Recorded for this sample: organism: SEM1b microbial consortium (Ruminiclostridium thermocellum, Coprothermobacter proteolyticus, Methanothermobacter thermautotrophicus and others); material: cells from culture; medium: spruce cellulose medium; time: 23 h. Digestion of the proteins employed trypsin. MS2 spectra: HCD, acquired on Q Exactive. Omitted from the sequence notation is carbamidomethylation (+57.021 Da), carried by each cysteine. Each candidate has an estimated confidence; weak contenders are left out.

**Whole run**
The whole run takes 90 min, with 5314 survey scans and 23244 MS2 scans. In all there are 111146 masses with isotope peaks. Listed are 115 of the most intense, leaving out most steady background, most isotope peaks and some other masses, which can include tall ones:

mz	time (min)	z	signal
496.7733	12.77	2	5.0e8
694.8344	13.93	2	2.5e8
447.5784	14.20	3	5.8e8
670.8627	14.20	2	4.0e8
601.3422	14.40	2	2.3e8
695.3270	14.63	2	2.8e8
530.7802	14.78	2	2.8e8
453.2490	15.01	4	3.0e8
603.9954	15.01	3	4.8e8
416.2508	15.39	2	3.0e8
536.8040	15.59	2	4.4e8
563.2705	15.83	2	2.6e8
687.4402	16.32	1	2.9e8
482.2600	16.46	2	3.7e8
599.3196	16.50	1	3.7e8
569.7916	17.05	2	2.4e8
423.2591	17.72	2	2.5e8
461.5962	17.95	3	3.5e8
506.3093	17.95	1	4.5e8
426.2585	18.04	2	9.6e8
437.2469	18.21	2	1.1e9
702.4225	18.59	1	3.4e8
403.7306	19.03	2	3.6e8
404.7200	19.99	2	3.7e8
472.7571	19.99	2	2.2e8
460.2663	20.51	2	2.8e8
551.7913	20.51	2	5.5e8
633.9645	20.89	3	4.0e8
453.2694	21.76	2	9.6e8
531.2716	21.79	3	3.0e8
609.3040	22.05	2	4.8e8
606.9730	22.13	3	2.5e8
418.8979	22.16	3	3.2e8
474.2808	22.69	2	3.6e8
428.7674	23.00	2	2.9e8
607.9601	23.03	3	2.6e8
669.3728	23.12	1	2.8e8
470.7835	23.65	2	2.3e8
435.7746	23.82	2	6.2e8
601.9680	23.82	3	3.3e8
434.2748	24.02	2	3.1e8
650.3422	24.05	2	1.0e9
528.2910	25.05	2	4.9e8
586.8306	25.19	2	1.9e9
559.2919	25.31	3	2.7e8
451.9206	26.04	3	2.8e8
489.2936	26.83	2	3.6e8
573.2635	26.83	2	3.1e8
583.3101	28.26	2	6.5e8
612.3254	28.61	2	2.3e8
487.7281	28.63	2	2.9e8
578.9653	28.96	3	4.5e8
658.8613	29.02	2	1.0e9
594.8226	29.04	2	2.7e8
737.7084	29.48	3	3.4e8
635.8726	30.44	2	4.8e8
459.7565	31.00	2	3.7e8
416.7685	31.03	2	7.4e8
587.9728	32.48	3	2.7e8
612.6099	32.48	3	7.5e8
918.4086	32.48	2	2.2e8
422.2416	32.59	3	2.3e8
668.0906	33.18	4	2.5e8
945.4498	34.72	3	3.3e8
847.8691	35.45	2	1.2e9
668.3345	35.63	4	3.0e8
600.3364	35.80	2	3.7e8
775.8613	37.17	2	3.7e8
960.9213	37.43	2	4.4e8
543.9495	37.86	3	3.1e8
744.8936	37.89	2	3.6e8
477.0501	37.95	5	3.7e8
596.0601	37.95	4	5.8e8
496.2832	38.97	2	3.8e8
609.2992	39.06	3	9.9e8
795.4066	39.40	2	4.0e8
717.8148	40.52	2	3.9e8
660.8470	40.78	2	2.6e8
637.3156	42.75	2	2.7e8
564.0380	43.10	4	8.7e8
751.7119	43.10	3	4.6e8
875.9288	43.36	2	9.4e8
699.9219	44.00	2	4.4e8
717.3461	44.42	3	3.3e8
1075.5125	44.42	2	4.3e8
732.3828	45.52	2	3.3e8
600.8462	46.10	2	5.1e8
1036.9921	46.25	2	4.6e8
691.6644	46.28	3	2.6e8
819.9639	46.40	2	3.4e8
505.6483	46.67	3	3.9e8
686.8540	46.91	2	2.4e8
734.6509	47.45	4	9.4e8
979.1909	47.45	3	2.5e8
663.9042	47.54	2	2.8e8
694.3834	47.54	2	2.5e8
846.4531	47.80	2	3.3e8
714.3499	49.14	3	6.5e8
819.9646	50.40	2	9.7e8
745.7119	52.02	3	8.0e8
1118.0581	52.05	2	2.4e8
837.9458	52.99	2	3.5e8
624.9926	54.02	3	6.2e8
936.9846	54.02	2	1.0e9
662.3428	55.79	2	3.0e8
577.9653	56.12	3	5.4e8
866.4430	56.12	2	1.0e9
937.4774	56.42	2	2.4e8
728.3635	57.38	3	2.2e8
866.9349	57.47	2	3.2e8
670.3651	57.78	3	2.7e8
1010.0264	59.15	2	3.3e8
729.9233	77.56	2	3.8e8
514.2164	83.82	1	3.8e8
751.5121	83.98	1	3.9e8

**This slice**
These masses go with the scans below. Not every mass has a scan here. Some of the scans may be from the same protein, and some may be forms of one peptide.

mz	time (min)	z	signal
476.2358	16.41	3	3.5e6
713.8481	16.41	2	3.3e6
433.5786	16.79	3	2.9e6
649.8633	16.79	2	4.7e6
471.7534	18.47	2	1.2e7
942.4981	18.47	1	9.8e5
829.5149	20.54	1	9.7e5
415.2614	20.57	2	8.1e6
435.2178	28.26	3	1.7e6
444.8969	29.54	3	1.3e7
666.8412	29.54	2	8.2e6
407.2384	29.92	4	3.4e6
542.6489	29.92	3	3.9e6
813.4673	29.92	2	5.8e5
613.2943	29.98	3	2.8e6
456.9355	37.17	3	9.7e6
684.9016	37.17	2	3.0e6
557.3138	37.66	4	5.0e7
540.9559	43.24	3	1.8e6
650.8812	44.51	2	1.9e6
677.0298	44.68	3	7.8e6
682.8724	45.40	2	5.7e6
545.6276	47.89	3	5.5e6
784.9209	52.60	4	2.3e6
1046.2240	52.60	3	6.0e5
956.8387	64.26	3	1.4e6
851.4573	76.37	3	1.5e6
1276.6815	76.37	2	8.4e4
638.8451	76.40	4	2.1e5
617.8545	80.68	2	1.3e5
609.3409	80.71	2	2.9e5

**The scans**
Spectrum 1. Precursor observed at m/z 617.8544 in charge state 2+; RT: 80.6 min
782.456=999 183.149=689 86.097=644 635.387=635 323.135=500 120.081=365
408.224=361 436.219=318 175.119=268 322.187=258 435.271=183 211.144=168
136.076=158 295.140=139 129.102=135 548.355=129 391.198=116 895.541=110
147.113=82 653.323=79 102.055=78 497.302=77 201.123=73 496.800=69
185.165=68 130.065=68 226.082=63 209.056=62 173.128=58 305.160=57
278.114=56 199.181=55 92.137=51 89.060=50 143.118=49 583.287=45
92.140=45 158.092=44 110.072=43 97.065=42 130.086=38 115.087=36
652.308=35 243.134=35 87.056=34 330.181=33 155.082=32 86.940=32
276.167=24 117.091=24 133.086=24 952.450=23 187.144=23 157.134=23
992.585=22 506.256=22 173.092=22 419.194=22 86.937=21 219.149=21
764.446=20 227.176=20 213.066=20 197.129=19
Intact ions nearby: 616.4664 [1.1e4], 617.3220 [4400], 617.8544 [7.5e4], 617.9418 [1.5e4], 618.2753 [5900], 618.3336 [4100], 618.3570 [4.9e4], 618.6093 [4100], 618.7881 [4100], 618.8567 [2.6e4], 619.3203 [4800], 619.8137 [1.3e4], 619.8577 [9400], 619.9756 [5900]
Matches:
1. QNPIFSLIFR - near certain, 99%
Protein: Methanogen output domain 1-containing protein (HA285_02150, A0A7J4MUI4, Methanothermobacter thermautotrophicus)
Explained peaks: y6+ at 782.456 | int PI-CO at 183.149 | imm L/I at 86.097 | y5+ at 635.387 | b3-NH3+ at 323.135 | imm F at 120.081 | b4-NH3+ at 436.219 | y1+ at 175.119 | y2+ at 322.187 | y3+ at 435.271 | int PI at 211.144 | y4+ at 548.355 | y7+ at 895.541 | y8++ M+1 at 497.302 | int SL at 201.123 | y8++ at 496.800 | b2-NH3+ at 226.082 | int SL-CO at 173.128 | y2-NH3+ at 305.160 | int LI-CO at 199.181 | b5-NH3+ at 583.287 | y1-NH3+ at 158.092 | imm N at 87.056 | y8+ at 992.585 | y6-H2O+ at 764.446 | int LI at 227.176

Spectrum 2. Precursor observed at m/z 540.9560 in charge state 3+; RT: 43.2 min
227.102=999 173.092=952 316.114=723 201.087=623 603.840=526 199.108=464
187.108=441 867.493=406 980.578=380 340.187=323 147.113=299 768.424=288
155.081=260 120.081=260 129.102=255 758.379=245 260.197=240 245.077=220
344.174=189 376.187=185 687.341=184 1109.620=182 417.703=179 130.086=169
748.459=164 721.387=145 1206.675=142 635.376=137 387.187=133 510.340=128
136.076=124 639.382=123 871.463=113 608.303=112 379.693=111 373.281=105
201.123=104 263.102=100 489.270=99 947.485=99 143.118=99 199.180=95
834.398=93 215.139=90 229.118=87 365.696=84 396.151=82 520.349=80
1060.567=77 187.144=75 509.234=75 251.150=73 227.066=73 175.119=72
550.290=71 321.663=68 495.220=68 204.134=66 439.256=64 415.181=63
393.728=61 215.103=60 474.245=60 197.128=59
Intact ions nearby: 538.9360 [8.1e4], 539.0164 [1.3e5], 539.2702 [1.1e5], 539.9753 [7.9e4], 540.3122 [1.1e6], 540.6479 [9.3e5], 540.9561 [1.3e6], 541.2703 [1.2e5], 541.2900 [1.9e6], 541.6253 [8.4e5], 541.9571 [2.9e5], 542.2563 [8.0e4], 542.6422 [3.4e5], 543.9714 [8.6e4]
Matches:
1. AEDVPEIVEEHLLK - near certain, 99%
Protein: NADP-reducing hydrogenase subunit HndC (hndC, F4LQL5, Tepidanaerobacter acetatoxydans)
Explained peaks: int PE at 227.102 | a2+ at 173.092 | b3+ at 316.114 | b2+ at 201.087 | y10++ at 603.840 | int PE-CO at 199.108 | int DV-CO at 187.108 | y7+ at 867.493 | y8+ at 980.578 | int PEI at 340.187 | y1+ at 147.113 | y6+ at 768.424 | y1-H2O+ at 129.102 | y2+ at 260.197 | int ED at 245.077 | y9+ at 1109.620 | y1-NH3+ at 130.086 | y10+ at 1206.675 | a4+ at 387.187 | y4+ at 510.340 | y5+ at 639.382 | y3+ at 373.281 | int VE-CO at 201.123 | int VE at 229.118 | int EEH at 396.151 | y3++ at 187.144 | int EEHL at 509.234 | int HL at 251.150 | int ED-H2O at 227.066 | int VEEH at 495.220 | int VPEI at 439.256 | b4+ at 415.181 | int DV at 215.103 | int VP at 197.128

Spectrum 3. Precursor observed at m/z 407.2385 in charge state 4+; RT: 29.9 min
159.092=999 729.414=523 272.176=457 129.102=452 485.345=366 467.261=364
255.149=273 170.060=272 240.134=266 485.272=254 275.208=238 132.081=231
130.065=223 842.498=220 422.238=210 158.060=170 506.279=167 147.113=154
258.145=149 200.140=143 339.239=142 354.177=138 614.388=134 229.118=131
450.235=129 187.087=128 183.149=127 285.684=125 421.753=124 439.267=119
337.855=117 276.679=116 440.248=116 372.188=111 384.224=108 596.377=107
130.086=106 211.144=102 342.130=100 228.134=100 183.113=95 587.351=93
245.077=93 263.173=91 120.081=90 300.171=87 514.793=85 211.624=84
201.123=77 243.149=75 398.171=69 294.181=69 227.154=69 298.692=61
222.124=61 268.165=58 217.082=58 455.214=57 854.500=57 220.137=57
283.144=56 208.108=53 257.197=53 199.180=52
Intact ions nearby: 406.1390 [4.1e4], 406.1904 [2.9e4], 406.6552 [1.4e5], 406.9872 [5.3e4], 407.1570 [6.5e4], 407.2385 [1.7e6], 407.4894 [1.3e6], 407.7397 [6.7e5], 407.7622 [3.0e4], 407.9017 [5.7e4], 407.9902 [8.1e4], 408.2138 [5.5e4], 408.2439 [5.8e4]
Matches:
1. EKNLIWLDEPIKK - near certain, 99%
Protein: LarA-like N-terminal domain-containing protein (Cst_c25250, L7VRR9, Thermoclostridium stercorarium)
Explained peaks: imm W at 159.092 | y6+ at 729.414 | int IW-CO at 272.176 | y1-H2O+ at 129.102 | y4+ at 485.345 | b4-H2O+ at 467.261 | b2-H2O+ at 240.134 | b4+ at 485.272 | y2+ at 275.208 | y7+ at 842.498 | y8-NH3++ at 506.279 | y1+ at 147.113 | b2+ at 258.145 | int NL-CO at 200.140 | int PIK at 339.239 | b3-H2O+ at 354.177 | y5+ at 614.388 | int LD at 229.118 | int PI-CO at 183.149 | y7++ at 421.753 | b3+ at 372.188 | y5-H2O+ at 596.377 | y1-NH3+ at 130.086 | int PI at 211.144 | int DEP at 342.130 | int NL at 228.134 | int DE at 245.077 | int IW at 300.171 | y8++ at 514.793 | int LD-CO at 201.123 | y5-H2O++ at 298.692 | int DE-CO at 217.082 | int LDEP at 455.214 | y2-H2O+ at 257.197

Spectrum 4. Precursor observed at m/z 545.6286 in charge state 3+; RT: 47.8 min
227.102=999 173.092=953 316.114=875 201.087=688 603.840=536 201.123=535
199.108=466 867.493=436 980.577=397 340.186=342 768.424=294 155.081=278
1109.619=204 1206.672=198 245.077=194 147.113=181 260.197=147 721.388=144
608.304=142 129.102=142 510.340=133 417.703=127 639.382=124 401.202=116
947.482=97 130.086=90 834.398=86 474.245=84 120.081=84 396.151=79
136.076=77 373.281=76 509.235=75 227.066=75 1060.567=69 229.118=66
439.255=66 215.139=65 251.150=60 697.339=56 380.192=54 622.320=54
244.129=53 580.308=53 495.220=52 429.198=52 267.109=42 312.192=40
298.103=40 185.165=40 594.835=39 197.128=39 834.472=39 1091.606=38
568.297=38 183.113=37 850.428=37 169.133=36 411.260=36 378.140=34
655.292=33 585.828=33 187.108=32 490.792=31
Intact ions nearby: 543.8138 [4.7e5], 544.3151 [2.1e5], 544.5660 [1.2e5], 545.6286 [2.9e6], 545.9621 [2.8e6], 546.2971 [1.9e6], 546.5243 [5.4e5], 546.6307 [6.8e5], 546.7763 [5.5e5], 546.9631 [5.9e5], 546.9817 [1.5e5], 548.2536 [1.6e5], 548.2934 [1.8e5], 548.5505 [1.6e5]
Matches: unidentified

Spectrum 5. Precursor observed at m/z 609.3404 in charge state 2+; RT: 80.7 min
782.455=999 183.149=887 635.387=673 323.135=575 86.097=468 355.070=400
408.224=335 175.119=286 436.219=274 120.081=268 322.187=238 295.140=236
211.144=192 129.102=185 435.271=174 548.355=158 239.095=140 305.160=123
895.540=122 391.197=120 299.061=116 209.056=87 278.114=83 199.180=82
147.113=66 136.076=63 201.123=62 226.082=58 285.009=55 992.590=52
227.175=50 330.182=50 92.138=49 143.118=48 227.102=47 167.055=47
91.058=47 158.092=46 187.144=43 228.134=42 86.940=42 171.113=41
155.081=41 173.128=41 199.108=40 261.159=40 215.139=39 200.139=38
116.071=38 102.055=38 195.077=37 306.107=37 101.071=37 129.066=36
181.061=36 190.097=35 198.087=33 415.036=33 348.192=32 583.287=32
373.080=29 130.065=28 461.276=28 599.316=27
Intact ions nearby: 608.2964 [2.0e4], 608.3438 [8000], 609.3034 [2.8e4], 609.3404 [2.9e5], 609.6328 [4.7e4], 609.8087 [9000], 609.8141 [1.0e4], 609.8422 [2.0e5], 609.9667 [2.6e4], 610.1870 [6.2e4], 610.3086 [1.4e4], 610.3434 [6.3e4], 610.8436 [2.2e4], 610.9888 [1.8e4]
Compared with scan 1, this peptide measures about 17.03 Da lighter. Shared peaks include that scan's y1+, y2+, y3+, y4+, y5+, y6+, y7+ and y8+.
Matches:
1. (pyro)-QNPIFSLIFR - near certain, 99%
Protein: Methanogen output domain 1-containing protein (HA285_02150, A0A7J4MUI4, Methanothermobacter thermautotrophicus)
Explained peaks: y6+ at 782.455 | int PI-CO at 183.149 | y5+ at 635.387 | b3+ at 323.135 | imm L/I at 86.097 | a4+ at 408.224 | y1+ at 175.119 | b4+ at 436.219 | imm F at 120.081 | y2+ at 322.187 | a3+ at 295.140 | int PI at 211.144 | y3+ at 435.271 | y4+ at 548.355 | y2-NH3+ at 305.160 | y7+ at 895.540 | b2-NH3+ at 209.056 | int LI-CO at 199.180 | int SL at 201.123 | b2+ at 226.082 | y8+ at 992.590 | int LI at 227.175 | int IFS-H2O at 330.182 | y1-NH3+ at 158.092 | int SL-CO at 173.128 | int IF at 261.159 | b3-NH3+ at 306.107 | imm Q at 101.071 | a2+ at 198.087 | int IFS at 348.192 | b5+ at 583.287 | int IFSL at 461.276

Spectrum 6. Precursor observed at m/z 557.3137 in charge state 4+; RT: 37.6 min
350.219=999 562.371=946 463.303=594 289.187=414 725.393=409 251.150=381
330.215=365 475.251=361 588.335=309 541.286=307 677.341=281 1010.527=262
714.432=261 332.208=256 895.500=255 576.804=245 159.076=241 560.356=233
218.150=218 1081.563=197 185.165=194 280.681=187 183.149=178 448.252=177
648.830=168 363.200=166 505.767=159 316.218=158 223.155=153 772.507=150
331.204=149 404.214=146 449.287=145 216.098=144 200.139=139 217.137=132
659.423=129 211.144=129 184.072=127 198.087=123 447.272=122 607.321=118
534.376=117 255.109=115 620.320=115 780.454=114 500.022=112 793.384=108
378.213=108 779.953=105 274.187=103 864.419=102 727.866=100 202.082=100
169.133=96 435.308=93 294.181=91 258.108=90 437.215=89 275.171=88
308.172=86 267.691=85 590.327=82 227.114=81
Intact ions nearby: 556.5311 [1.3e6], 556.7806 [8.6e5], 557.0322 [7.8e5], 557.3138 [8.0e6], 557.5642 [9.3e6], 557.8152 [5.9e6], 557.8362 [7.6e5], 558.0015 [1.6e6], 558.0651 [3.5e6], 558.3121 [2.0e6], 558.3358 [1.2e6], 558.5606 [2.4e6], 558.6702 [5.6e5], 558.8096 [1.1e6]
Matches: unassigned

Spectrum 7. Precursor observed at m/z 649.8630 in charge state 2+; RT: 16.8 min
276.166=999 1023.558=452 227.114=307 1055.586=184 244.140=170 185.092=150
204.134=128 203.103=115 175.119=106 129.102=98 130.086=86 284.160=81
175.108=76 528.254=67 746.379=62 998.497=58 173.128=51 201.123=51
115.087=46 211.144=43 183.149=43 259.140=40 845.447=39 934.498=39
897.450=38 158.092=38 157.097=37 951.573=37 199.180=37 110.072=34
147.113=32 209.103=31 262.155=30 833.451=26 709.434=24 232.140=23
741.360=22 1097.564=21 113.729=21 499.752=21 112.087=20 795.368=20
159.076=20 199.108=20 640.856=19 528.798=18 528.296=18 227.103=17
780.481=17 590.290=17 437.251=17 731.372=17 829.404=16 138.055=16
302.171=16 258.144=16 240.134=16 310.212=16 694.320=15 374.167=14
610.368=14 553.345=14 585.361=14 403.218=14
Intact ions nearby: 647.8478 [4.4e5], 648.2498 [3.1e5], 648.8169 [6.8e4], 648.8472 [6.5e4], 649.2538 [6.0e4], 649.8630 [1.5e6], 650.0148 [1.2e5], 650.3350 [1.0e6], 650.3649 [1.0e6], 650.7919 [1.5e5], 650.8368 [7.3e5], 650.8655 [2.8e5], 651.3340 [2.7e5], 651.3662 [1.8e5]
Matches:
1. SRPLVGVAQDTR - near certain, 99%
Protein: Phosphoglucosamine mutase (glmM, B5Y9E8, Coprothermobacter proteolyticus)
Explained peaks: y2+ at 276.166 | b10+ at 1023.558 | b2-NH3+ at 227.114 | y10+ at 1055.586 | b2+ at 244.140 | y1+ at 175.119 | int VG-CO at 129.102 | y7+ at 746.379 | int PL at 211.144 | int PL-CO at 183.149 | y2-NH3+ at 259.140 | y8+ at 845.447 | y1-NH3+ at 158.092 | int VG at 157.097 | b7+ at 709.434 | imm R-NH3 at 112.087 | parent-H2O++ at 640.856 | y10++ M+1 at 528.798 | y10++ at 528.296 | y5+ at 590.290 | b4-NH3+ at 437.251 | int PLV at 310.212 | y3-NH3+ at 374.167 | b6+ at 610.368 | b5+ at 553.345

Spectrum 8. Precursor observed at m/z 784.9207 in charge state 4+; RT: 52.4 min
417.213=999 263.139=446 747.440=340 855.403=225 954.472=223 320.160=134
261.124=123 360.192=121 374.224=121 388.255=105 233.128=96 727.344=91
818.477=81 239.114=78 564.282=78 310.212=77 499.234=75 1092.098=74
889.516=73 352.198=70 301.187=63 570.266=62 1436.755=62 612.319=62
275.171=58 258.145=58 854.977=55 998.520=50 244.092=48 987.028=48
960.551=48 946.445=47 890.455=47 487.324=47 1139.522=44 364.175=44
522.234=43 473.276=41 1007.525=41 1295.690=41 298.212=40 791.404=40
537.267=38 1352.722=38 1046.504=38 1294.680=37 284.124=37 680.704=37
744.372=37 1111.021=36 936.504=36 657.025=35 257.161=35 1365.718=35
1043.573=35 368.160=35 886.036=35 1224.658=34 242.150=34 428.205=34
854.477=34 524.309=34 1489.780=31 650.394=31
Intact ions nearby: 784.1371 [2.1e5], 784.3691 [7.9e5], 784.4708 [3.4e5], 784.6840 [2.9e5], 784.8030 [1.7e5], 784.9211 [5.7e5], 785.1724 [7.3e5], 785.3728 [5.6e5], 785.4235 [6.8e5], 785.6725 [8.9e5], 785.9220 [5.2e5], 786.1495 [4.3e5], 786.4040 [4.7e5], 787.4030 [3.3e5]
Matches:
1. THLM(ox)LDQVPLVVDVAHGATYAAAPYVLQK - near certain, 99%
Protein: Phosphoglucosamine mutase (glmM, B5Y9E8, Coprothermobacter proteolyticus)
Explained peaks: int YV at 263.139 | y6+ at 747.440 | b7+ at 855.403 | b8+ at 954.472 | int PY at 261.124 | int PYV at 360.192 | y6++ at 374.224 | y3+ at 388.255 | int PY-CO at 233.128 | b6+ at 727.344 | y7+ at 818.477 | b2+ at 239.114 | int VPL at 310.212 | b4+ at 499.234 | y21++ at 1092.098 | y8+ at 889.516 | b3+ at 352.198 | b5+ at 612.319 | y2+ at 275.171 | y2-NH3+ at 258.145 | b19-H2O++ at 998.520 | int DQ at 244.092 | y19++ at 987.028 | y9+ at 960.551 | y4+ at 487.324 | b6++ at 364.175 | int PYVL at 473.276 | b19++ at 1007.525 | y12+ at 1295.690 | b7-CH4SO+ at 791.404 | y13+ at 1352.722 | y2-H2O+ at 257.161 | y20++ at 1043.573 | y11+ at 1224.658 | int LQ at 242.150 | b7++ at 428.205 | int PLVVD at 524.309 | y14+ at 1489.780

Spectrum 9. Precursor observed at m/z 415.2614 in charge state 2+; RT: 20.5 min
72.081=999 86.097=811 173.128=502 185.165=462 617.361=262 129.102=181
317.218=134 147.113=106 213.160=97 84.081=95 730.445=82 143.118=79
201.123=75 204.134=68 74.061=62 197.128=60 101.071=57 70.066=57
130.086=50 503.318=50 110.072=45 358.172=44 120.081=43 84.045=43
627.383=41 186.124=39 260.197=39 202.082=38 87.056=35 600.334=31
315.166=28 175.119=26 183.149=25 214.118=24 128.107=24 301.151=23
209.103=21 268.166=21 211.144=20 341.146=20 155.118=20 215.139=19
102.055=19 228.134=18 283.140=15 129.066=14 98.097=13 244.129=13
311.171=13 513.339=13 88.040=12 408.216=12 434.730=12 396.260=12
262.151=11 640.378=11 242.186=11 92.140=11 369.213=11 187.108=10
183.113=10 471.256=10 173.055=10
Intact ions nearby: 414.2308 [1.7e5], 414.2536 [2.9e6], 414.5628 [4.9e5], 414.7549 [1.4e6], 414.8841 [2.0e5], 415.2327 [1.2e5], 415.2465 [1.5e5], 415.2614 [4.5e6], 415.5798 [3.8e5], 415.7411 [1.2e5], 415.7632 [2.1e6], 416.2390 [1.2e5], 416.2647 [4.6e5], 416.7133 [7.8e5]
Matches:
1. VLNSVGLK - near certain, 99%
Protein: Phosphoglucosamine mutase (glmM, B5Y9E8, Coprothermobacter proteolyticus)
Explained peaks: imm V at 72.081 | imm L/I at 86.097 | a2+ at 185.165 | y6+ at 617.361 | y1-H2O+ at 129.102 | y3+ at 317.218 | y1+ at 147.113 | b2+ at 213.160 | imm K-NH3 at 84.081 | y7+ at 730.445 | y1-NH3+ at 130.086 | y5+ at 503.318 | int NSVG at 358.172 | y2+ at 260.197 | int NS at 202.082 | imm N at 87.056 | y6-NH3+ at 600.334 | int LNS at 315.166 | int NSV at 301.151 | int LN at 228.134 | int NSV-H2O at 283.140 | int SVG at 244.129 | y2-H2O+ at 242.186 | int SV at 187.108

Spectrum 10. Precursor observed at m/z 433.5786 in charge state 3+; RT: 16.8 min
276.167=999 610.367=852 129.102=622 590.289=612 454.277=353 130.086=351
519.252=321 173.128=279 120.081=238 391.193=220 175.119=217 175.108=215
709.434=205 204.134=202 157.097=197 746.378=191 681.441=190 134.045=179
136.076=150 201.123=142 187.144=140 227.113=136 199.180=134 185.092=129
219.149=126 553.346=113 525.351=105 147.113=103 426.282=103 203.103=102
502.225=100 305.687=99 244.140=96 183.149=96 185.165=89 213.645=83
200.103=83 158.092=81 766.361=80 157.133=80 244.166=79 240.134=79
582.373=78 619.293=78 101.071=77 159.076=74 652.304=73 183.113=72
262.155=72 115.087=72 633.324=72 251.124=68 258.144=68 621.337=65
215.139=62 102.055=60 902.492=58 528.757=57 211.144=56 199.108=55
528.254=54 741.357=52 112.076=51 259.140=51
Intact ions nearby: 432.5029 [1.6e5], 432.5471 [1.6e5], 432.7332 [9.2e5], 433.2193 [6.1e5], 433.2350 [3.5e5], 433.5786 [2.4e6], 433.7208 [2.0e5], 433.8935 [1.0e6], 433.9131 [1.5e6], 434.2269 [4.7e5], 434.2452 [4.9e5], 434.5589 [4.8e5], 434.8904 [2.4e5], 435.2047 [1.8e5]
The same neutral mass as scan 7, at another charge and at about the same time. Shared peaks include that scan's b2+, b5+, b6+, b7+, y1+, y2+, y5+ and y7+.
Matches:
1. SRPLVGVAQDTR - near certain, 99%
Protein: Phosphoglucosamine mutase (glmM, B5Y9E8, Coprothermobacter proteolyticus)
Explained peaks: y2+ at 276.167 | b6+ at 610.367 | int VG-CO at 129.102 | y5+ at 590.289 | b4+ at 454.277 | y4+ at 519.252 | y3+ at 391.193 | y1+ at 175.119 | b7+ at 709.434 | int VG at 157.097 | y7+ at 746.378 | a7+ at 681.441 | b2-NH3+ at 227.113 | b5+ at 553.346 | a5+ at 525.351 | a4+ at 426.282 | y4-NH3+ at 502.225 | b6++ at 305.687 | b2+ at 244.140 | int PL-CO at 183.149 | int AQ at 200.103 | y1-NH3+ at 158.092 | a6+ at 582.373 | imm Q at 101.071 | y4-H2O++ at 251.124 | int PL at 211.144 | y2-NH3+ at 259.140

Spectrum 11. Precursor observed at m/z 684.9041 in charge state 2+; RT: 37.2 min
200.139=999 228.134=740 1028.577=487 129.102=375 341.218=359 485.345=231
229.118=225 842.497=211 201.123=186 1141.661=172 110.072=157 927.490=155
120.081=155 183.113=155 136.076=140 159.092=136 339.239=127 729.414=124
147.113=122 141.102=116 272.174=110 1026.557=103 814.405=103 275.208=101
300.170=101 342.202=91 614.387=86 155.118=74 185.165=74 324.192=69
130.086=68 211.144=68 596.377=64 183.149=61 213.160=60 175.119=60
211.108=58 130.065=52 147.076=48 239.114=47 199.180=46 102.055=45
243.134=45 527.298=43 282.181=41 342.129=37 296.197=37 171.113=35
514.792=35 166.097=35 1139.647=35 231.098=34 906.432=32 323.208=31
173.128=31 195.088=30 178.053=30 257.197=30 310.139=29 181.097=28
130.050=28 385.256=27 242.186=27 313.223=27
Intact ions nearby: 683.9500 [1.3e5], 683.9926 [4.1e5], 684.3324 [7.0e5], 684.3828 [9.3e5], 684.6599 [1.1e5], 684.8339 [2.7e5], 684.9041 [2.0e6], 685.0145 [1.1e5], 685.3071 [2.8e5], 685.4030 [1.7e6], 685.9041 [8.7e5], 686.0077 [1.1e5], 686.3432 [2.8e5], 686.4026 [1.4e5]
Compared with scan 3, the neutral mass is about 257.13 Da lighter. The peaks in common include that scan's y1+, y2+, y4+, y5+, y6+, y7+ and y8++. Moved by the same mass: that scan's b4+ to 228.134 (b2+ here).
Matches:
1. NLIWLDEPIKK - very likely, 90%
Protein: LarA-like N-terminal domain-containing protein (Cst_c25250, L7VRR9, Thermoclostridium stercorarium)
Explained peaks: a2+ at 200.139 | b2+ at 228.134 | y8+ at 1028.577 | y1-H2O+ at 129.102 | b3+ at 341.218 | y4+ at 485.345 | y7+ at 842.497 | y9+ at 1141.661 | imm W at 159.092 | int PIK at 339.239 | y6+ at 729.414 | y1+ at 147.113 | int IW-CO at 272.174 | y2+ at 275.208 | int IW at 300.170 | y5+ at 614.387 | b3-NH3+ at 324.192 | y1-NH3+ at 130.086 | int PI at 211.144 | y5-H2O+ at 596.377 | int PI-CO at 183.149 | b2-NH3+ at 211.108 | imm E at 102.055 | b4+ at 527.298 | int DEP at 342.129 | y8++ at 514.792 | b3-H2O+ at 323.208 | y2-H2O+ at 257.197 | int IK at 242.186 | a3+ at 313.223
Looks chimeric with: EVIVLENGELPR (2+), giving y1+ at 175.119 | b2+ at 229.118 | b3+ at 342.202 | y3+ at 385.256 | y7+ at 814.405 | y8+ at 927.490 | y9+ at 1026.557 | y10+ at 1139.647

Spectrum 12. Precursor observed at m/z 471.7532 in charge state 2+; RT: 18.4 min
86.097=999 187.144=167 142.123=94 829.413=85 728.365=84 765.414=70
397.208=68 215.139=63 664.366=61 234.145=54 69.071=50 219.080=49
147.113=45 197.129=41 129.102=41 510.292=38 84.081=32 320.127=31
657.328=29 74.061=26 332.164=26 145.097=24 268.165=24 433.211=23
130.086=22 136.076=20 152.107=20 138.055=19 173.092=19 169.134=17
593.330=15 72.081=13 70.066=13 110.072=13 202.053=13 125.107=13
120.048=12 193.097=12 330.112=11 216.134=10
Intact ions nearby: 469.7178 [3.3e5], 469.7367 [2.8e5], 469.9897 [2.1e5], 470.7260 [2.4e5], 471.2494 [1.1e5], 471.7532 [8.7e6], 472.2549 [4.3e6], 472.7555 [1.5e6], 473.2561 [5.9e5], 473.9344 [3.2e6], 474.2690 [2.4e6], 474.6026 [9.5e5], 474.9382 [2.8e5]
Matches:
1. ITAM(ox)IYSK - near certain, 99%
Protein: LarA-like N-terminal domain-containing protein (Cst_c25250, L7VRR9, Thermoclostridium stercorarium)
Explained peaks: imm L/I at 86.097 | a2+ at 187.144 | y7+ at 829.413 | y6+ at 728.365 | y7-CH4SO+ at 765.414 | y3+ at 397.208 | b2+ at 215.139 | y6-CH4SO+ at 664.366 | y2+ at 234.145 | int AM(ox) at 219.080 | y1+ at 147.113 | b2-H2O+ at 197.129 | y1-H2O+ at 129.102 | y4+ at 510.292 | imm K-NH3 at 84.081 | int TAM(ox) at 320.127 | y5+ at 657.328 | imm T at 74.061 | int AM(ox)I at 332.164 | int TA-CO at 145.097 | b3-H2O+ at 268.165 | b4+ at 433.211 | y1-NH3+ at 130.086 | imm Y at 136.076 | int TA at 173.092 | y5-CH4SO+ at 593.330 | y2-H2O+ at 216.134

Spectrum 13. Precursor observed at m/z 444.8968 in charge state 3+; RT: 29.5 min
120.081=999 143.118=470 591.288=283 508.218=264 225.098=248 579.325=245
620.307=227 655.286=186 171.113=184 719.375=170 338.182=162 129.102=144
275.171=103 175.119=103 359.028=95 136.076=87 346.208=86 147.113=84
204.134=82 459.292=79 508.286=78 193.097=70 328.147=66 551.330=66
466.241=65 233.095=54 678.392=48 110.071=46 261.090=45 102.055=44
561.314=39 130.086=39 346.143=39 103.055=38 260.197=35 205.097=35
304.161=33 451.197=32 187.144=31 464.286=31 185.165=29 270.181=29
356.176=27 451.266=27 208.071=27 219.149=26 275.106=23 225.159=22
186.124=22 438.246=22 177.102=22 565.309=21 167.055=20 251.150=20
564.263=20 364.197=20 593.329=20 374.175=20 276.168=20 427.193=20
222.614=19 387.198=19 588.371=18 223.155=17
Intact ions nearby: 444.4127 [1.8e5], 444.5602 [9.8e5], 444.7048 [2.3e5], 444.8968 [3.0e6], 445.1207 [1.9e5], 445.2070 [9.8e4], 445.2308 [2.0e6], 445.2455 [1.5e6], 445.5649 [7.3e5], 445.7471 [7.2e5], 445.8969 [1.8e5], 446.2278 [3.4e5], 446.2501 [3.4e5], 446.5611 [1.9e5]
Matches:
1. SHILGAVFGM(ox)ER - near certain, 99%
Protein: LarA-like N-terminal domain-containing protein (Cst_c25250, L7VRR9, Thermoclostridium stercorarium)
Explained peaks: imm F at 120.081 | int LG-CO at 143.118 | y5-CH4SO+ at 591.288 | y4+ at 508.218 | b2+ at 225.098 | b6+ at 579.325 | y5+ at 655.286 | int LG at 171.113 | b3+ at 338.182 | y1+ at 175.119 | b5+ at 508.286 | y5++ at 328.147 | a6+ at 551.330 | b7+ at 678.392 | imm H at 110.071 | imm E at 102.055 | b6-H2O+ at 561.314 | int FG at 205.097 | y2+ at 304.161 | y3+ at 451.197 | b4+ at 451.266 | int FG-CO at 177.102 | int HI at 251.150 | y3-CH4SO+ at 387.198 | int HI-CO at 223.155

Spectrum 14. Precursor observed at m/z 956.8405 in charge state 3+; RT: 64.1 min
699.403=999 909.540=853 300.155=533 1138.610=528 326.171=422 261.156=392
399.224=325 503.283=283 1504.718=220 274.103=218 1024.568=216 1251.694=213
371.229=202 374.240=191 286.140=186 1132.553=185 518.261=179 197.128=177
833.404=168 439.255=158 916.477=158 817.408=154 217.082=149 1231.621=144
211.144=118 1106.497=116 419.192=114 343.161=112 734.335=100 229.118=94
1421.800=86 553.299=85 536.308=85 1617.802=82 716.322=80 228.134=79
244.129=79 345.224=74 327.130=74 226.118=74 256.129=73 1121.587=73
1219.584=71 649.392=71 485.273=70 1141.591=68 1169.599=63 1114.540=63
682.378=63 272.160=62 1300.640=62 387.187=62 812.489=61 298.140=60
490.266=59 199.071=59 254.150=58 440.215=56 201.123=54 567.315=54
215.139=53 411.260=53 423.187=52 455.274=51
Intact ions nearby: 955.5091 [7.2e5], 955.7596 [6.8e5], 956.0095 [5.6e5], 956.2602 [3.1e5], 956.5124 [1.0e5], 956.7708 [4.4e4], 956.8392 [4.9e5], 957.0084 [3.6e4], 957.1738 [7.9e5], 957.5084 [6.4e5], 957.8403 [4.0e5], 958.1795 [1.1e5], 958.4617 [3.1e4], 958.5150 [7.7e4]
Matches: not identified

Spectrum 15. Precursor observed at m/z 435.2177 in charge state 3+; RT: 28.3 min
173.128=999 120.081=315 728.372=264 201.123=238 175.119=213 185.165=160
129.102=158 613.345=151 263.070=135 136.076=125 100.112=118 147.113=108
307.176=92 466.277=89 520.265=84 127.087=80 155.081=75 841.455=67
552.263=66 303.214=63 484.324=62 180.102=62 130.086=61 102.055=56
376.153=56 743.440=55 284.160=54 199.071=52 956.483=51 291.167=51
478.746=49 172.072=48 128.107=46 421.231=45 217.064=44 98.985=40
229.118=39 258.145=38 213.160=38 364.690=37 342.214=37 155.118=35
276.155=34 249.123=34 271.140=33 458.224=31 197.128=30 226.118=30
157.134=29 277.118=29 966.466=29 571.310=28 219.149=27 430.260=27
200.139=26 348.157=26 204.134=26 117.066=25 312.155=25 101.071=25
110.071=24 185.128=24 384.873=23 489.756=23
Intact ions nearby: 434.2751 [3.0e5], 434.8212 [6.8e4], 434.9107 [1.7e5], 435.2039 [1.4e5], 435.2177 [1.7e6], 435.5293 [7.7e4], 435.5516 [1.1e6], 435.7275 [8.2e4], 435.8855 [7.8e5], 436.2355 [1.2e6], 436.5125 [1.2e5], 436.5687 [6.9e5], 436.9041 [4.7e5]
Matches:
1. SLM(ox)DIDFYKR - near certain, 99%
Protein: NADP-reducing hydrogenase subunit HndC (hndC, F4LQL5, Tepidanaerobacter acetatoxydans)
Explained peaks: a2+ at 173.128 | imm F at 120.081 | y5+ at 728.372 | b2+ at 201.123 | y1+ at 175.119 | y4+ at 613.345 | int M(ox)D at 263.070 | imm Y at 136.076 | y4++ at 307.176 | y3+ at 466.277 | y8-CH4SO++ at 520.265 | y6+ at 841.455 | y8++ at 552.263 | y2+ at 303.214 | int LM(ox)D at 376.153 | b3-CH4SO+ at 284.160 | y7+ at 956.483 | y7++ at 478.746 | y6++ at 421.231 | int DI at 229.118 | y5++ at 364.690 | b3+ at 348.157

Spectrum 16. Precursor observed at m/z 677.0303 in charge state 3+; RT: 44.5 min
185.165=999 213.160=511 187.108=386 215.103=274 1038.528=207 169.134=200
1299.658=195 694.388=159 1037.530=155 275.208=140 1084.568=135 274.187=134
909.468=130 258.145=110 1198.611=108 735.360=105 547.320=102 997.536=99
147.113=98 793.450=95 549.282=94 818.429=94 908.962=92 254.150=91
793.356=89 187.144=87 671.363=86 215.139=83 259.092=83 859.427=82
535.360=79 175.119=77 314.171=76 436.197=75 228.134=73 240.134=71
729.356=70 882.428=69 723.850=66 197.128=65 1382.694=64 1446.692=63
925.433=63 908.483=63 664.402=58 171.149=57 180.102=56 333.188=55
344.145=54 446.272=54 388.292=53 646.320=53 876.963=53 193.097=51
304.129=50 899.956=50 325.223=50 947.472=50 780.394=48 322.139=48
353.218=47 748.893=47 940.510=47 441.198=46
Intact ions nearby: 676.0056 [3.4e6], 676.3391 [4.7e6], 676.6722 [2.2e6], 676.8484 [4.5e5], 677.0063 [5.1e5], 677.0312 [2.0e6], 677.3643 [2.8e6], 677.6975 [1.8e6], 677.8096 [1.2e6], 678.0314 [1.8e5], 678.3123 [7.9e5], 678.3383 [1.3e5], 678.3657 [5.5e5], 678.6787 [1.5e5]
Matches:
1. LVVGTLM(ox)TNSGFEEFLKK - near certain, 99%
Protein: Phosphoglucosamine mutase (glmM, B5Y9E8, Coprothermobacter proteolyticus)
Explained peaks: a2+ at 185.165 | b2+ at 213.160 | y11+ at 1299.658 | y2+ at 275.208 | y9+ at 1084.568 | y16++ M+1 at 909.468 | int VGT at 258.145 | y10+ at 1198.611 | y8+ at 997.536 | y1+ at 147.113 | y6+ at 793.450 | y16++ at 908.962 | int TL-CO at 187.144 | int TL at 215.139 | int EE at 259.092 | y15++ at 859.427 | y4+ at 535.360 | int VGT-H2O at 240.134 | y12++ at 723.850 | int TL-H2O at 197.128 | y12-CH4SO+ at 1382.694 | y12+ at 1446.692 | y5+ at 664.402 | y3+ at 388.292 | y16-CH4SO++ at 876.963 | y16-H2O++ at 899.956 | y13++ at 780.394 | y7+ at 940.510

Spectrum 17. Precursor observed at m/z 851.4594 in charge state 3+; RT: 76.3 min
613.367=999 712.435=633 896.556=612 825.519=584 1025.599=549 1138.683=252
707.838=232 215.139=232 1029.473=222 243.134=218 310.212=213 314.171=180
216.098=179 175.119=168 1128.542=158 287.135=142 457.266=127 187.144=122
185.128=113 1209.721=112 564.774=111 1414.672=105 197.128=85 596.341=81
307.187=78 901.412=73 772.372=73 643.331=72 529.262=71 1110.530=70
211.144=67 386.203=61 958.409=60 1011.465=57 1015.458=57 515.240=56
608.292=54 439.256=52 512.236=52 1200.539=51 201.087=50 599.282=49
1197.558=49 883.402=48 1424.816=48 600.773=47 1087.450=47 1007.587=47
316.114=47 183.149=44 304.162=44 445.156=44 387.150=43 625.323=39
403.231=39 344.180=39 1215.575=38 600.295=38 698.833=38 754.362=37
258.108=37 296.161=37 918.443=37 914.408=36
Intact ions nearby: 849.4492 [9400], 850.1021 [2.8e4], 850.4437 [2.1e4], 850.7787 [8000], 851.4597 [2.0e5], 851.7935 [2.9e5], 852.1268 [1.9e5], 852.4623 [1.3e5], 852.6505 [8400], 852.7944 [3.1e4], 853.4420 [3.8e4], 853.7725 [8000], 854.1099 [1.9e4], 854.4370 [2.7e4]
Matches:
1. ITIEGEEEQVSQALEAIVPLVER - near certain, 99%
Protein: Phosphoglucosamine mutase (glmM, B5Y9E8, Coprothermobacter proteolyticus)
Explained peaks: y5+ at 613.367 | y6+ at 712.435 | y8+ at 896.556 | y7+ at 825.519 | y9+ at 1025.599 | y10+ at 1138.683 | b2+ at 215.139 | b9+ at 1029.473 | int IE at 243.134 | b3-H2O+ at 310.212 | int ALE at 314.171 | int SQ at 216.098 | y1+ at 175.119 | b10+ at 1128.542 | y2-NH3+ at 287.135 | b4+ at 457.266 | a2+ at 187.144 | int AL at 185.128 | y11+ at 1209.721 | b13+ at 1414.672 | b2-H2O+ at 197.128 | y5-NH3+ at 596.341 | y5++ at 307.187 | b8+ at 901.412 | b7+ at 772.372 | b6+ at 643.331 | b10-H2O+ at 1110.530 | int PL at 211.144 | y3-NH3+ at 386.203 | b9-H2O+ at 1011.465 | b4-H2O+ at 439.256 | int EA at 201.087 | b11-H2O+ at 1197.558 | b8-H2O+ at 883.402 | y13+ at 1424.816 | y9-H2O+ at 1007.587 | int EGE at 316.114 | int PL-CO at 183.149 | y2+ at 304.162 | int EGEE at 445.156 | int EEQ at 387.150 | b6-H2O+ at 625.323 | y3+ at 403.231 | int TIE at 344.180 | b11+ at 1215.575 | b7-H2O+ at 754.362 | int EQ at 258.108 | int ALE-H2O at 296.161

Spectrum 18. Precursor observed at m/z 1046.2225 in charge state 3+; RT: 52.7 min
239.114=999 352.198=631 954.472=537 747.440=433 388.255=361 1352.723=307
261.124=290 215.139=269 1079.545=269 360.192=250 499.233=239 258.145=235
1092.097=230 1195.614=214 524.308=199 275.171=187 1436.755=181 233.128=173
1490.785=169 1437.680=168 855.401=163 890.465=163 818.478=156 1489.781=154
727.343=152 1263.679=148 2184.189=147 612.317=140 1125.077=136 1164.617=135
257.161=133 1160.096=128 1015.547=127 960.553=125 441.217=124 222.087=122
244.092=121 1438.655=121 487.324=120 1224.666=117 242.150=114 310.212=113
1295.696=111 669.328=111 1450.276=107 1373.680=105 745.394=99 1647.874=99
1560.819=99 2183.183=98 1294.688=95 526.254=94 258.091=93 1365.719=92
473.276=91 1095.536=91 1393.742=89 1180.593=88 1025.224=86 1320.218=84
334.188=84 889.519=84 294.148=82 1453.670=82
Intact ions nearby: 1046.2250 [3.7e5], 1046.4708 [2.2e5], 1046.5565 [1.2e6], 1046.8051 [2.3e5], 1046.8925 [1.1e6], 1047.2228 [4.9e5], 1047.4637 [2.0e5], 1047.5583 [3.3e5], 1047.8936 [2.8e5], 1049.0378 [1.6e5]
Same neutral mass as scan 8, in a different charge state and at about the same time. The peaks in common include scan 8's y7+, y8+, y9+, y11+, y12+, y13+, y14+ and y21++.
Matches:
1. THLM(ox)LDQVPLVVDVAHGATYAAAPYVLQK - near certain, 99%
Protein: Phosphoglucosamine mutase (glmM, B5Y9E8, Coprothermobacter proteolyticus)
Explained peaks: b2+ at 239.114 | b3+ at 352.198 | b8+ at 954.472 | y6+ at 747.440 | y3+ at 388.255 | y13+ at 1352.723 | int PY at 261.124 | int PYV at 360.192 | b4+ at 499.233 | y2-NH3+ at 258.145 | y21++ at 1092.097 | b23++ at 1195.614 | int PLVVD at 524.308 | y2+ at 275.171 | int PY-CO at 233.128 | y14+ M+1 at 1490.785 | b7+ at 855.401 | y7+ at 818.478 | y14+ at 1489.781 | b6+ at 727.343 | b11+ at 1263.679 | y21+ M+1 at 2184.189 | b5+ at 612.317 | b10+ at 1164.617 | y2-H2O+ at 257.161 | b22++ at 1160.096 | y9+ at 960.553 | int DQ at 244.092 | y4+ at 487.324 | y11+ at 1224.666 | int LQ at 242.150 | int VPL at 310.212 | y12+ at 1295.696 | y14++ at 745.394 | b15+ at 1647.874 | y15+ at 1560.819 | y21+ at 2183.183 | int PYVL at 473.276 | b3-H2O+ at 334.188 | y8+ at 889.519

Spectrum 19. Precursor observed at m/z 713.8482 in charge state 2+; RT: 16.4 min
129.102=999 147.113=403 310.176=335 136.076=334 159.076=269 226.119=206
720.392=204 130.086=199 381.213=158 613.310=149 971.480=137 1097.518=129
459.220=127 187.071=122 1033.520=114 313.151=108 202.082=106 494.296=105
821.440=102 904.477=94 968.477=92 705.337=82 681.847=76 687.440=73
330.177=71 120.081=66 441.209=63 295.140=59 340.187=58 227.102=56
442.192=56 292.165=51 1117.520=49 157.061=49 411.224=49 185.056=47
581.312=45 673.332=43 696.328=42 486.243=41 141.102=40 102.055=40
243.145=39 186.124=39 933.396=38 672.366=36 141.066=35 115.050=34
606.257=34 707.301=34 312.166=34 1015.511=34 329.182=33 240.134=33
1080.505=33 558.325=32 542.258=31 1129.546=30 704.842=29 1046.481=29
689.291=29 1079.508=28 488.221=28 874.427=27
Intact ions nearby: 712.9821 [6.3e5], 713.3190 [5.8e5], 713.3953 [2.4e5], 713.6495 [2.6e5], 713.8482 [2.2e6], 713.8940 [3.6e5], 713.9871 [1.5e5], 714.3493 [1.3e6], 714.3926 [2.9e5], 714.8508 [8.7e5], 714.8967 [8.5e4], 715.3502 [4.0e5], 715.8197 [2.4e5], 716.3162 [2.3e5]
Matches:
1. SNKEM(ox)TPELAYK - near certain, 99%
Protein: Phosphoglucosamine mutase (glmM, B5Y9E8, Coprothermobacter proteolyticus)
Explained peaks: y1-H2O+ at 129.102 | y1+ at 147.113 | y2+ at 310.176 | imm Y at 136.076 | y6+ at 720.392 | y1-NH3+ at 130.086 | y3+ at 381.213 | y10++ at 613.310 | y9+ at 1097.518 | b4+ at 459.220 | y9-CH4SO+ at 1033.520 | b3-NH3+ at 313.151 | b2+ at 202.082 | y4+ at 494.296 | y7+ at 821.440 | y8-CH4SO+ at 904.477 | y8+ at 968.477 | parent-NH3++ at 705.337 | parent-CH4SO++ at 681.847 | b3+ at 330.177 | b4-H2O+ at 441.209 | int PEL at 340.187 | int PE at 227.102 | b4-NH3+ at 442.192 | y2-H2O+ at 292.165 | b10+ at 1117.520 | y7++ at 411.224 | b2-NH3+ at 185.056 | y10-CH4SO++ at 581.312 | imm E at 102.055 | int NK at 243.145 | b8+ at 933.396 | b5+ at 606.257 | b6+ at 707.301 | b3-H2O+ at 312.166 | y9-H2O+ M+1 at 1080.505 | b5-CH4SO+ at 542.258 | parent-H2O++ at 704.842 | b9+ at 1046.481 | b6-H2O+ at 689.291 | y9-H2O+ at 1079.508

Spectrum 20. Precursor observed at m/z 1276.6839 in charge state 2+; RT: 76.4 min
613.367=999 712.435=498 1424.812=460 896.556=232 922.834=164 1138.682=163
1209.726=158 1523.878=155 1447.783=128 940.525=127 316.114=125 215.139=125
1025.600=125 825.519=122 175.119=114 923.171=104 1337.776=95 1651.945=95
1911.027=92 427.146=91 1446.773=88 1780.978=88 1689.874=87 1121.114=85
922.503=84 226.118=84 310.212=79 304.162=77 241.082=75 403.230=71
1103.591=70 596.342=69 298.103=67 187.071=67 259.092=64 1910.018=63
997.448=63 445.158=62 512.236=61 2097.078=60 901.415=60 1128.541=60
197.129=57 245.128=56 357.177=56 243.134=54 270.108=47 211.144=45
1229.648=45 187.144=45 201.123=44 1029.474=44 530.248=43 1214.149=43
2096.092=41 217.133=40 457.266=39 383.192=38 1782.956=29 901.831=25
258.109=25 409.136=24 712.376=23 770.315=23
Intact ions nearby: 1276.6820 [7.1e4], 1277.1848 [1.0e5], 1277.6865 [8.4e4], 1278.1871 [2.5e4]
Same neutral mass as scan 17, in a different charge state and at about the same time. Shared peaks include scan 17's y5+, y6+, y7+, y8+, y9+, y10+, y11+ and y13+.
Matches:
1. ITIEGEEEQVSQALEAIVPLVER - near certain, 99%
Protein: Phosphoglucosamine mutase (glmM, B5Y9E8, Coprothermobacter proteolyticus)
Explained peaks: y5+ at 613.367 | y6+ at 712.435 | y13+ at 1424.812 | y8+ at 896.556 | y10+ at 1138.682 | y11+ at 1209.726 | y14+ at 1523.878 | int EGE at 316.114 | b2+ at 215.139 | y9+ at 1025.600 | y7+ at 825.519 | y1+ at 175.119 | y12+ at 1337.776 | y15+ at 1651.945 | y17+ M+1 at 1911.027 | y16+ at 1780.978 | b3-H2O+ at 310.212 | y2+ at 304.162 | int EE-H2O at 241.082 | y3+ at 403.230 | y5-NH3+ at 596.342 | int EGE-H2O at 298.103 | int EG at 187.071 | int EE at 259.092 | y17+ at 1910.018 | int EGEE at 445.158 | y19+ M+1 at 2097.078 | b8+ at 901.415 | b10+ at 1128.541 | b2-H2O+ at 197.129 | int EQV at 357.177 | int IE at 243.134 | int PL at 211.144 | a2+ at 187.144 | b9+ at 1029.474 | y19+ at 2096.092 | b4+ at 457.266 | int EQ at 258.109

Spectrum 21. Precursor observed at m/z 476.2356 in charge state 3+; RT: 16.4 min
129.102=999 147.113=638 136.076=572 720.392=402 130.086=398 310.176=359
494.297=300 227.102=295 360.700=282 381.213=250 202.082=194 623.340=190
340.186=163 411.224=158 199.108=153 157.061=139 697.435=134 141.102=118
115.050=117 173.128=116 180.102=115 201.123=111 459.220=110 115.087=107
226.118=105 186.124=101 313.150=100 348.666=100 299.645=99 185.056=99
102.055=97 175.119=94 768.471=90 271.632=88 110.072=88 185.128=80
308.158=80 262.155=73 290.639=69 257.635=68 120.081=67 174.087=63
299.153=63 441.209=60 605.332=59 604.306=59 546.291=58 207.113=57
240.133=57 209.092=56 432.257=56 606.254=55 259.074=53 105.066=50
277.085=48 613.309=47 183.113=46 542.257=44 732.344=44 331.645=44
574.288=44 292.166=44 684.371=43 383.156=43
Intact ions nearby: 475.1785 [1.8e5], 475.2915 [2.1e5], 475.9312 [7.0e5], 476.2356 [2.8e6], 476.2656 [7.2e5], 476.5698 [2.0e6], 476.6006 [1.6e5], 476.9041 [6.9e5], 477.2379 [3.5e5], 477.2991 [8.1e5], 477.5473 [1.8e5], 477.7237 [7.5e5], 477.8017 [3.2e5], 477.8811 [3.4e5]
The same neutral mass as scan 19, in a different charge state and at about the same time. Shared peaks include that scan's b5+, y1+, y2+, y3+, y4+, y6+, y7++ and y10++.
Matches:
1. SNKEM(ox)TPELAYK - near certain, 99%
Protein: Phosphoglucosamine mutase (glmM, B5Y9E8, Coprothermobacter proteolyticus)
Explained peaks: y1-H2O+ at 129.102 | y1+ at 147.113 | imm Y at 136.076 | y6+ at 720.392 | y1-NH3+ at 130.086 | y2+ at 310.176 | y4+ at 494.297 | int PE at 227.102 | y6++ at 360.700 | y3+ at 381.213 | b2+ at 202.082 | y5+ at 623.340 | int PEL at 340.186 | y7++ at 411.224 | int TP at 199.108 | b4+ at 459.220 | b3-NH3+ at 313.150 | b2-NH3+ at 185.056 | imm E at 102.055 | int LA at 185.128 | a2+ at 174.087 | b4-H2O+ at 441.209 | y5-H2O+ at 605.332 | y10-H2O++ at 604.306 | int PE-H2O at 209.092 | b5+ at 606.254 | int EM(ox)-H2O at 259.074 | int EM(ox) at 277.085 | y10++ at 613.309 | b5-CH4SO+ at 542.257 | int PELAY at 574.288 | y2-H2O+ at 292.166

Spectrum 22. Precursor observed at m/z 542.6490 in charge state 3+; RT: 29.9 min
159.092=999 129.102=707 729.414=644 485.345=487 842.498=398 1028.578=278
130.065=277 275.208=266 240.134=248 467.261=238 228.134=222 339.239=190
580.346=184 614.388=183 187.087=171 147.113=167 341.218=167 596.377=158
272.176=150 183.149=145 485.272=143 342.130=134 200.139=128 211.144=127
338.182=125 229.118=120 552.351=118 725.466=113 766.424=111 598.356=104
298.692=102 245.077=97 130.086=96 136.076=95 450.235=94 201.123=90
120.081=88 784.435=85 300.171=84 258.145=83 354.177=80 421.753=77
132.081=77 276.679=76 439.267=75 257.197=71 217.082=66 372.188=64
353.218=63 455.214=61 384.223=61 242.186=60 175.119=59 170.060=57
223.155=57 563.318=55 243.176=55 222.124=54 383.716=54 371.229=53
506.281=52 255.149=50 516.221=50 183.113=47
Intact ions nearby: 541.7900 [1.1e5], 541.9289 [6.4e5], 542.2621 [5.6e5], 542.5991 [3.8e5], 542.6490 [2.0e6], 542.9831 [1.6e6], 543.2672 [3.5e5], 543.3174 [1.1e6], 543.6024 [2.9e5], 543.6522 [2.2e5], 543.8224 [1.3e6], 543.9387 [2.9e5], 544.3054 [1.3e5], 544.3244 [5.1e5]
Same neutral mass as scan 3, in a different charge state and at about the same time. Recurring here: scan 3's b4+, y1+, y2+, y4+, y5+, y6+, y7+ and y7++.
Matches:
1. EKNLIWLDEPIKK - near certain, 99%
Protein: LarA-like N-terminal domain-containing protein (Cst_c25250, L7VRR9, Thermoclostridium stercorarium)
Explained peaks: imm W at 159.092 | y1-H2O+ at 129.102 | y6+ at 729.414 | y4+ at 485.345 | y7+ at 842.498 | y8+ at 1028.578 | y2+ at 275.208 | b2-H2O+ at 240.134 | b4-H2O+ at 467.261 | int NL at 228.134 | int PIK at 339.239 | b5-H2O+ at 580.346 | y5+ at 614.388 | y1+ at 147.113 | int NLI at 341.218 | y5-H2O+ at 596.377 | int IW-CO at 272.176 | int PI-CO at 183.149 | b4+ at 485.272 | int DEP at 342.130 | int NL-CO at 200.139 | int PI at 211.144 | int LD at 229.118 | b6-H2O+ at 766.424 | b5+ at 598.356 | y5-H2O++ at 298.692 | int DE at 245.077 | y1-NH3+ at 130.086 | int LD-CO at 201.123 | b6+ at 784.435 | int IW at 300.171 | b2+ at 258.145 | b3-H2O+ at 354.177 | y7++ at 421.753 | y2-H2O+ at 257.197 | int DE-CO at 217.082 | b3+ at 372.188 | int LDEP at 455.214 | int IK at 242.186 | y4++ at 243.176 | b6-H2O++ at 383.716 | y8-NH3++ at 506.281

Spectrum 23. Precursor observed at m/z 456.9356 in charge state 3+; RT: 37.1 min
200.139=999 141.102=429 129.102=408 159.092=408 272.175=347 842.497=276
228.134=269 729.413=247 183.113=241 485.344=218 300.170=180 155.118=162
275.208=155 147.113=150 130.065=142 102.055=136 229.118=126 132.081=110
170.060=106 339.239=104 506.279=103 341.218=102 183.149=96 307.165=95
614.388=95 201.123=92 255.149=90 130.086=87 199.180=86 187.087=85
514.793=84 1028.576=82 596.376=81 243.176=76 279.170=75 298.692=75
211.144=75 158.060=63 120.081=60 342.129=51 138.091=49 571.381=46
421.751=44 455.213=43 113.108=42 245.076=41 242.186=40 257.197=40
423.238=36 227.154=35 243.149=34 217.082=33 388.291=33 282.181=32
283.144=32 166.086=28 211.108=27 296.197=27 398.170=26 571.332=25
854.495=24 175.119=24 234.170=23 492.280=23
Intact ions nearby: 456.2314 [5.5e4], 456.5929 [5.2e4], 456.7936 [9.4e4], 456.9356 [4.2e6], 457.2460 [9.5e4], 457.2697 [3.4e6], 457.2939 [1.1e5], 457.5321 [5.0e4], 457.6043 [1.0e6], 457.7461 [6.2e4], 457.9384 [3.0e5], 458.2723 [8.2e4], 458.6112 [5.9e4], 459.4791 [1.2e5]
Same neutral mass as scan 11, at another charge and at about the same time. Shared peaks include that scan's y1+, y2+, y4+, y5+, y6+, y7+, y8+ and y8++.
Matches:
1. NLIWLDEPIKK - near certain, 99%
Protein: LarA-like N-terminal domain-containing protein (Cst_c25250, L7VRR9, Thermoclostridium stercorarium)
Explained peaks: a2+ at 200.139 | y1-H2O+ at 129.102 | imm W at 159.092 | int IW-CO at 272.175 | y7+ at 842.497 | b2+ at 228.134 | y6+ at 729.413 | y4+ at 485.344 | int IW at 300.170 | y2+ at 275.208 | y1+ at 147.113 | imm E at 102.055 | int LD at 229.118 | int PIK at 339.239 | y8-NH3++ at 506.279 | b3+ at 341.218 | int PI-CO at 183.149 | y5+ at 614.388 | int LD-CO at 201.123 | y1-NH3+ at 130.086 | y8++ at 514.793 | y8+ at 1028.576 | y5-H2O+ at 596.376 | y4++ at 243.176 | y5-H2O++ at 298.692 | int PI at 211.144 | int DEP at 342.129 | y7++ at 421.751 | int LDEP at 455.213 | int DE at 245.076 | int IK at 242.186 | y2-H2O+ at 257.197 | int DE-CO at 217.082 | y3+ at 388.291 | b2-NH3+ at 211.108 | y9++ at 571.332

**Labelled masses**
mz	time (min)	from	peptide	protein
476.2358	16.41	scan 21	SNKEM(ox)TPELAYK	glmM
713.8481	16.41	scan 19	SNKEM(ox)TPELAYK	glmM
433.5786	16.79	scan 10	SRPLVGVAQDTR	glmM
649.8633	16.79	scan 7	SRPLVGVAQDTR	glmM
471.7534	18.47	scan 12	ITAM(ox)IYSK	LarA-like N-terminal domain-containing protein (L7VRR9)
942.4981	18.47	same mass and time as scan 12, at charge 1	ITAM(ox)IYSK	LarA-like N-terminal domain-containing protein (L7VRR9)
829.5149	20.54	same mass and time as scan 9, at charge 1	VLNSVGLK	glmM
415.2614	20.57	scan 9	VLNSVGLK	glmM
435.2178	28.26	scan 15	SLM(ox)DIDFYKR	hndC
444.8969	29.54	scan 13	SHILGAVFGM(ox)ER	LarA-like N-terminal domain-containing protein (L7VRR9)
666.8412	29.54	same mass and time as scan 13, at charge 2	SHILGAVFGM(ox)ER	LarA-like N-terminal domain-containing protein (L7VRR9)
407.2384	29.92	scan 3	EKNLIWLDEPIKK	LarA-like N-terminal domain-containing protein (L7VRR9)
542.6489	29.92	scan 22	EKNLIWLDEPIKK	LarA-like N-terminal domain-containing protein (L7VRR9)
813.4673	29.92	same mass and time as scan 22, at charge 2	EKNLIWLDEPIKK	LarA-like N-terminal domain-containing protein (L7VRR9)
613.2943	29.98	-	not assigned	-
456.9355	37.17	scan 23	NLIWLDEPIKK	LarA-like N-terminal domain-containing protein (L7VRR9)
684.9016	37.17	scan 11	NLIWLDEPIKK	LarA-like N-terminal domain-containing protein (L7VRR9)
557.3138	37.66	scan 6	not assigned	-
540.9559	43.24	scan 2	AEDVPEIVEEHLLK	hndC
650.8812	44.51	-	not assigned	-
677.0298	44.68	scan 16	LVVGTLM(ox)TNSGFEEFLKK	glmM
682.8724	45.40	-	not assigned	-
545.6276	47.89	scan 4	not assigned	-
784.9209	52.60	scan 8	THLM(ox)LDQVPLVVDVAHGATYAAAPYVLQK	glmM
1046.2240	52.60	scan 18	THLM(ox)LDQVPLVVDVAHGATYAAAPYVLQK	glmM
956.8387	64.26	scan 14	not assigned	-
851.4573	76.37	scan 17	ITIEGEEEQVSQALEAIVPLVER	glmM
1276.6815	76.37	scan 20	ITIEGEEEQVSQALEAIVPLVER	glmM
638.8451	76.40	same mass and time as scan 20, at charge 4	ITIEGEEEQVSQALEAIVPLVER	glmM
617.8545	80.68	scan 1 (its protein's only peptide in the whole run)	QNPIFSLIFR	Methanogen output domain 1-containing protein (A0A7J4MUI4) (rests on one peptide)
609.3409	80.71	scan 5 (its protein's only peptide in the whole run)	(pyro)-QNPIFSLIFR	Methanogen output domain 1-containing protein (A0A7J4MUI4) (rests on one peptide)

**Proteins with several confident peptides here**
- Scans 2 and 15: 2 peptides of NADP-reducing hydrogenase subunit HndC (hndC, F4LQL5, Tepidanaerobacter acetatoxydans). These scans cover residues 72-85 and 105-114 of its 597 residues.
- Scans 3, 11, 12, 13, 22 and 23: 4 peptides of LarA-like N-terminal domain-containing protein (Cst_c25250, L7VRR9, Thermoclostridium stercorarium). These scans cover residues 73-80, 199-210 and 273-285 of its 442 residues.
- Scans 7, 8, 9, 10, 16, 17, 18, 19, 20 and 21: 6 peptides of Phosphoglucosamine mutase (glmM, B5Y9E8, Coprothermobacter proteolyticus). These scans cover residues 14-25, 42-53, 114-121, 167-195, 279-296 and 422-444 of its 448 residues.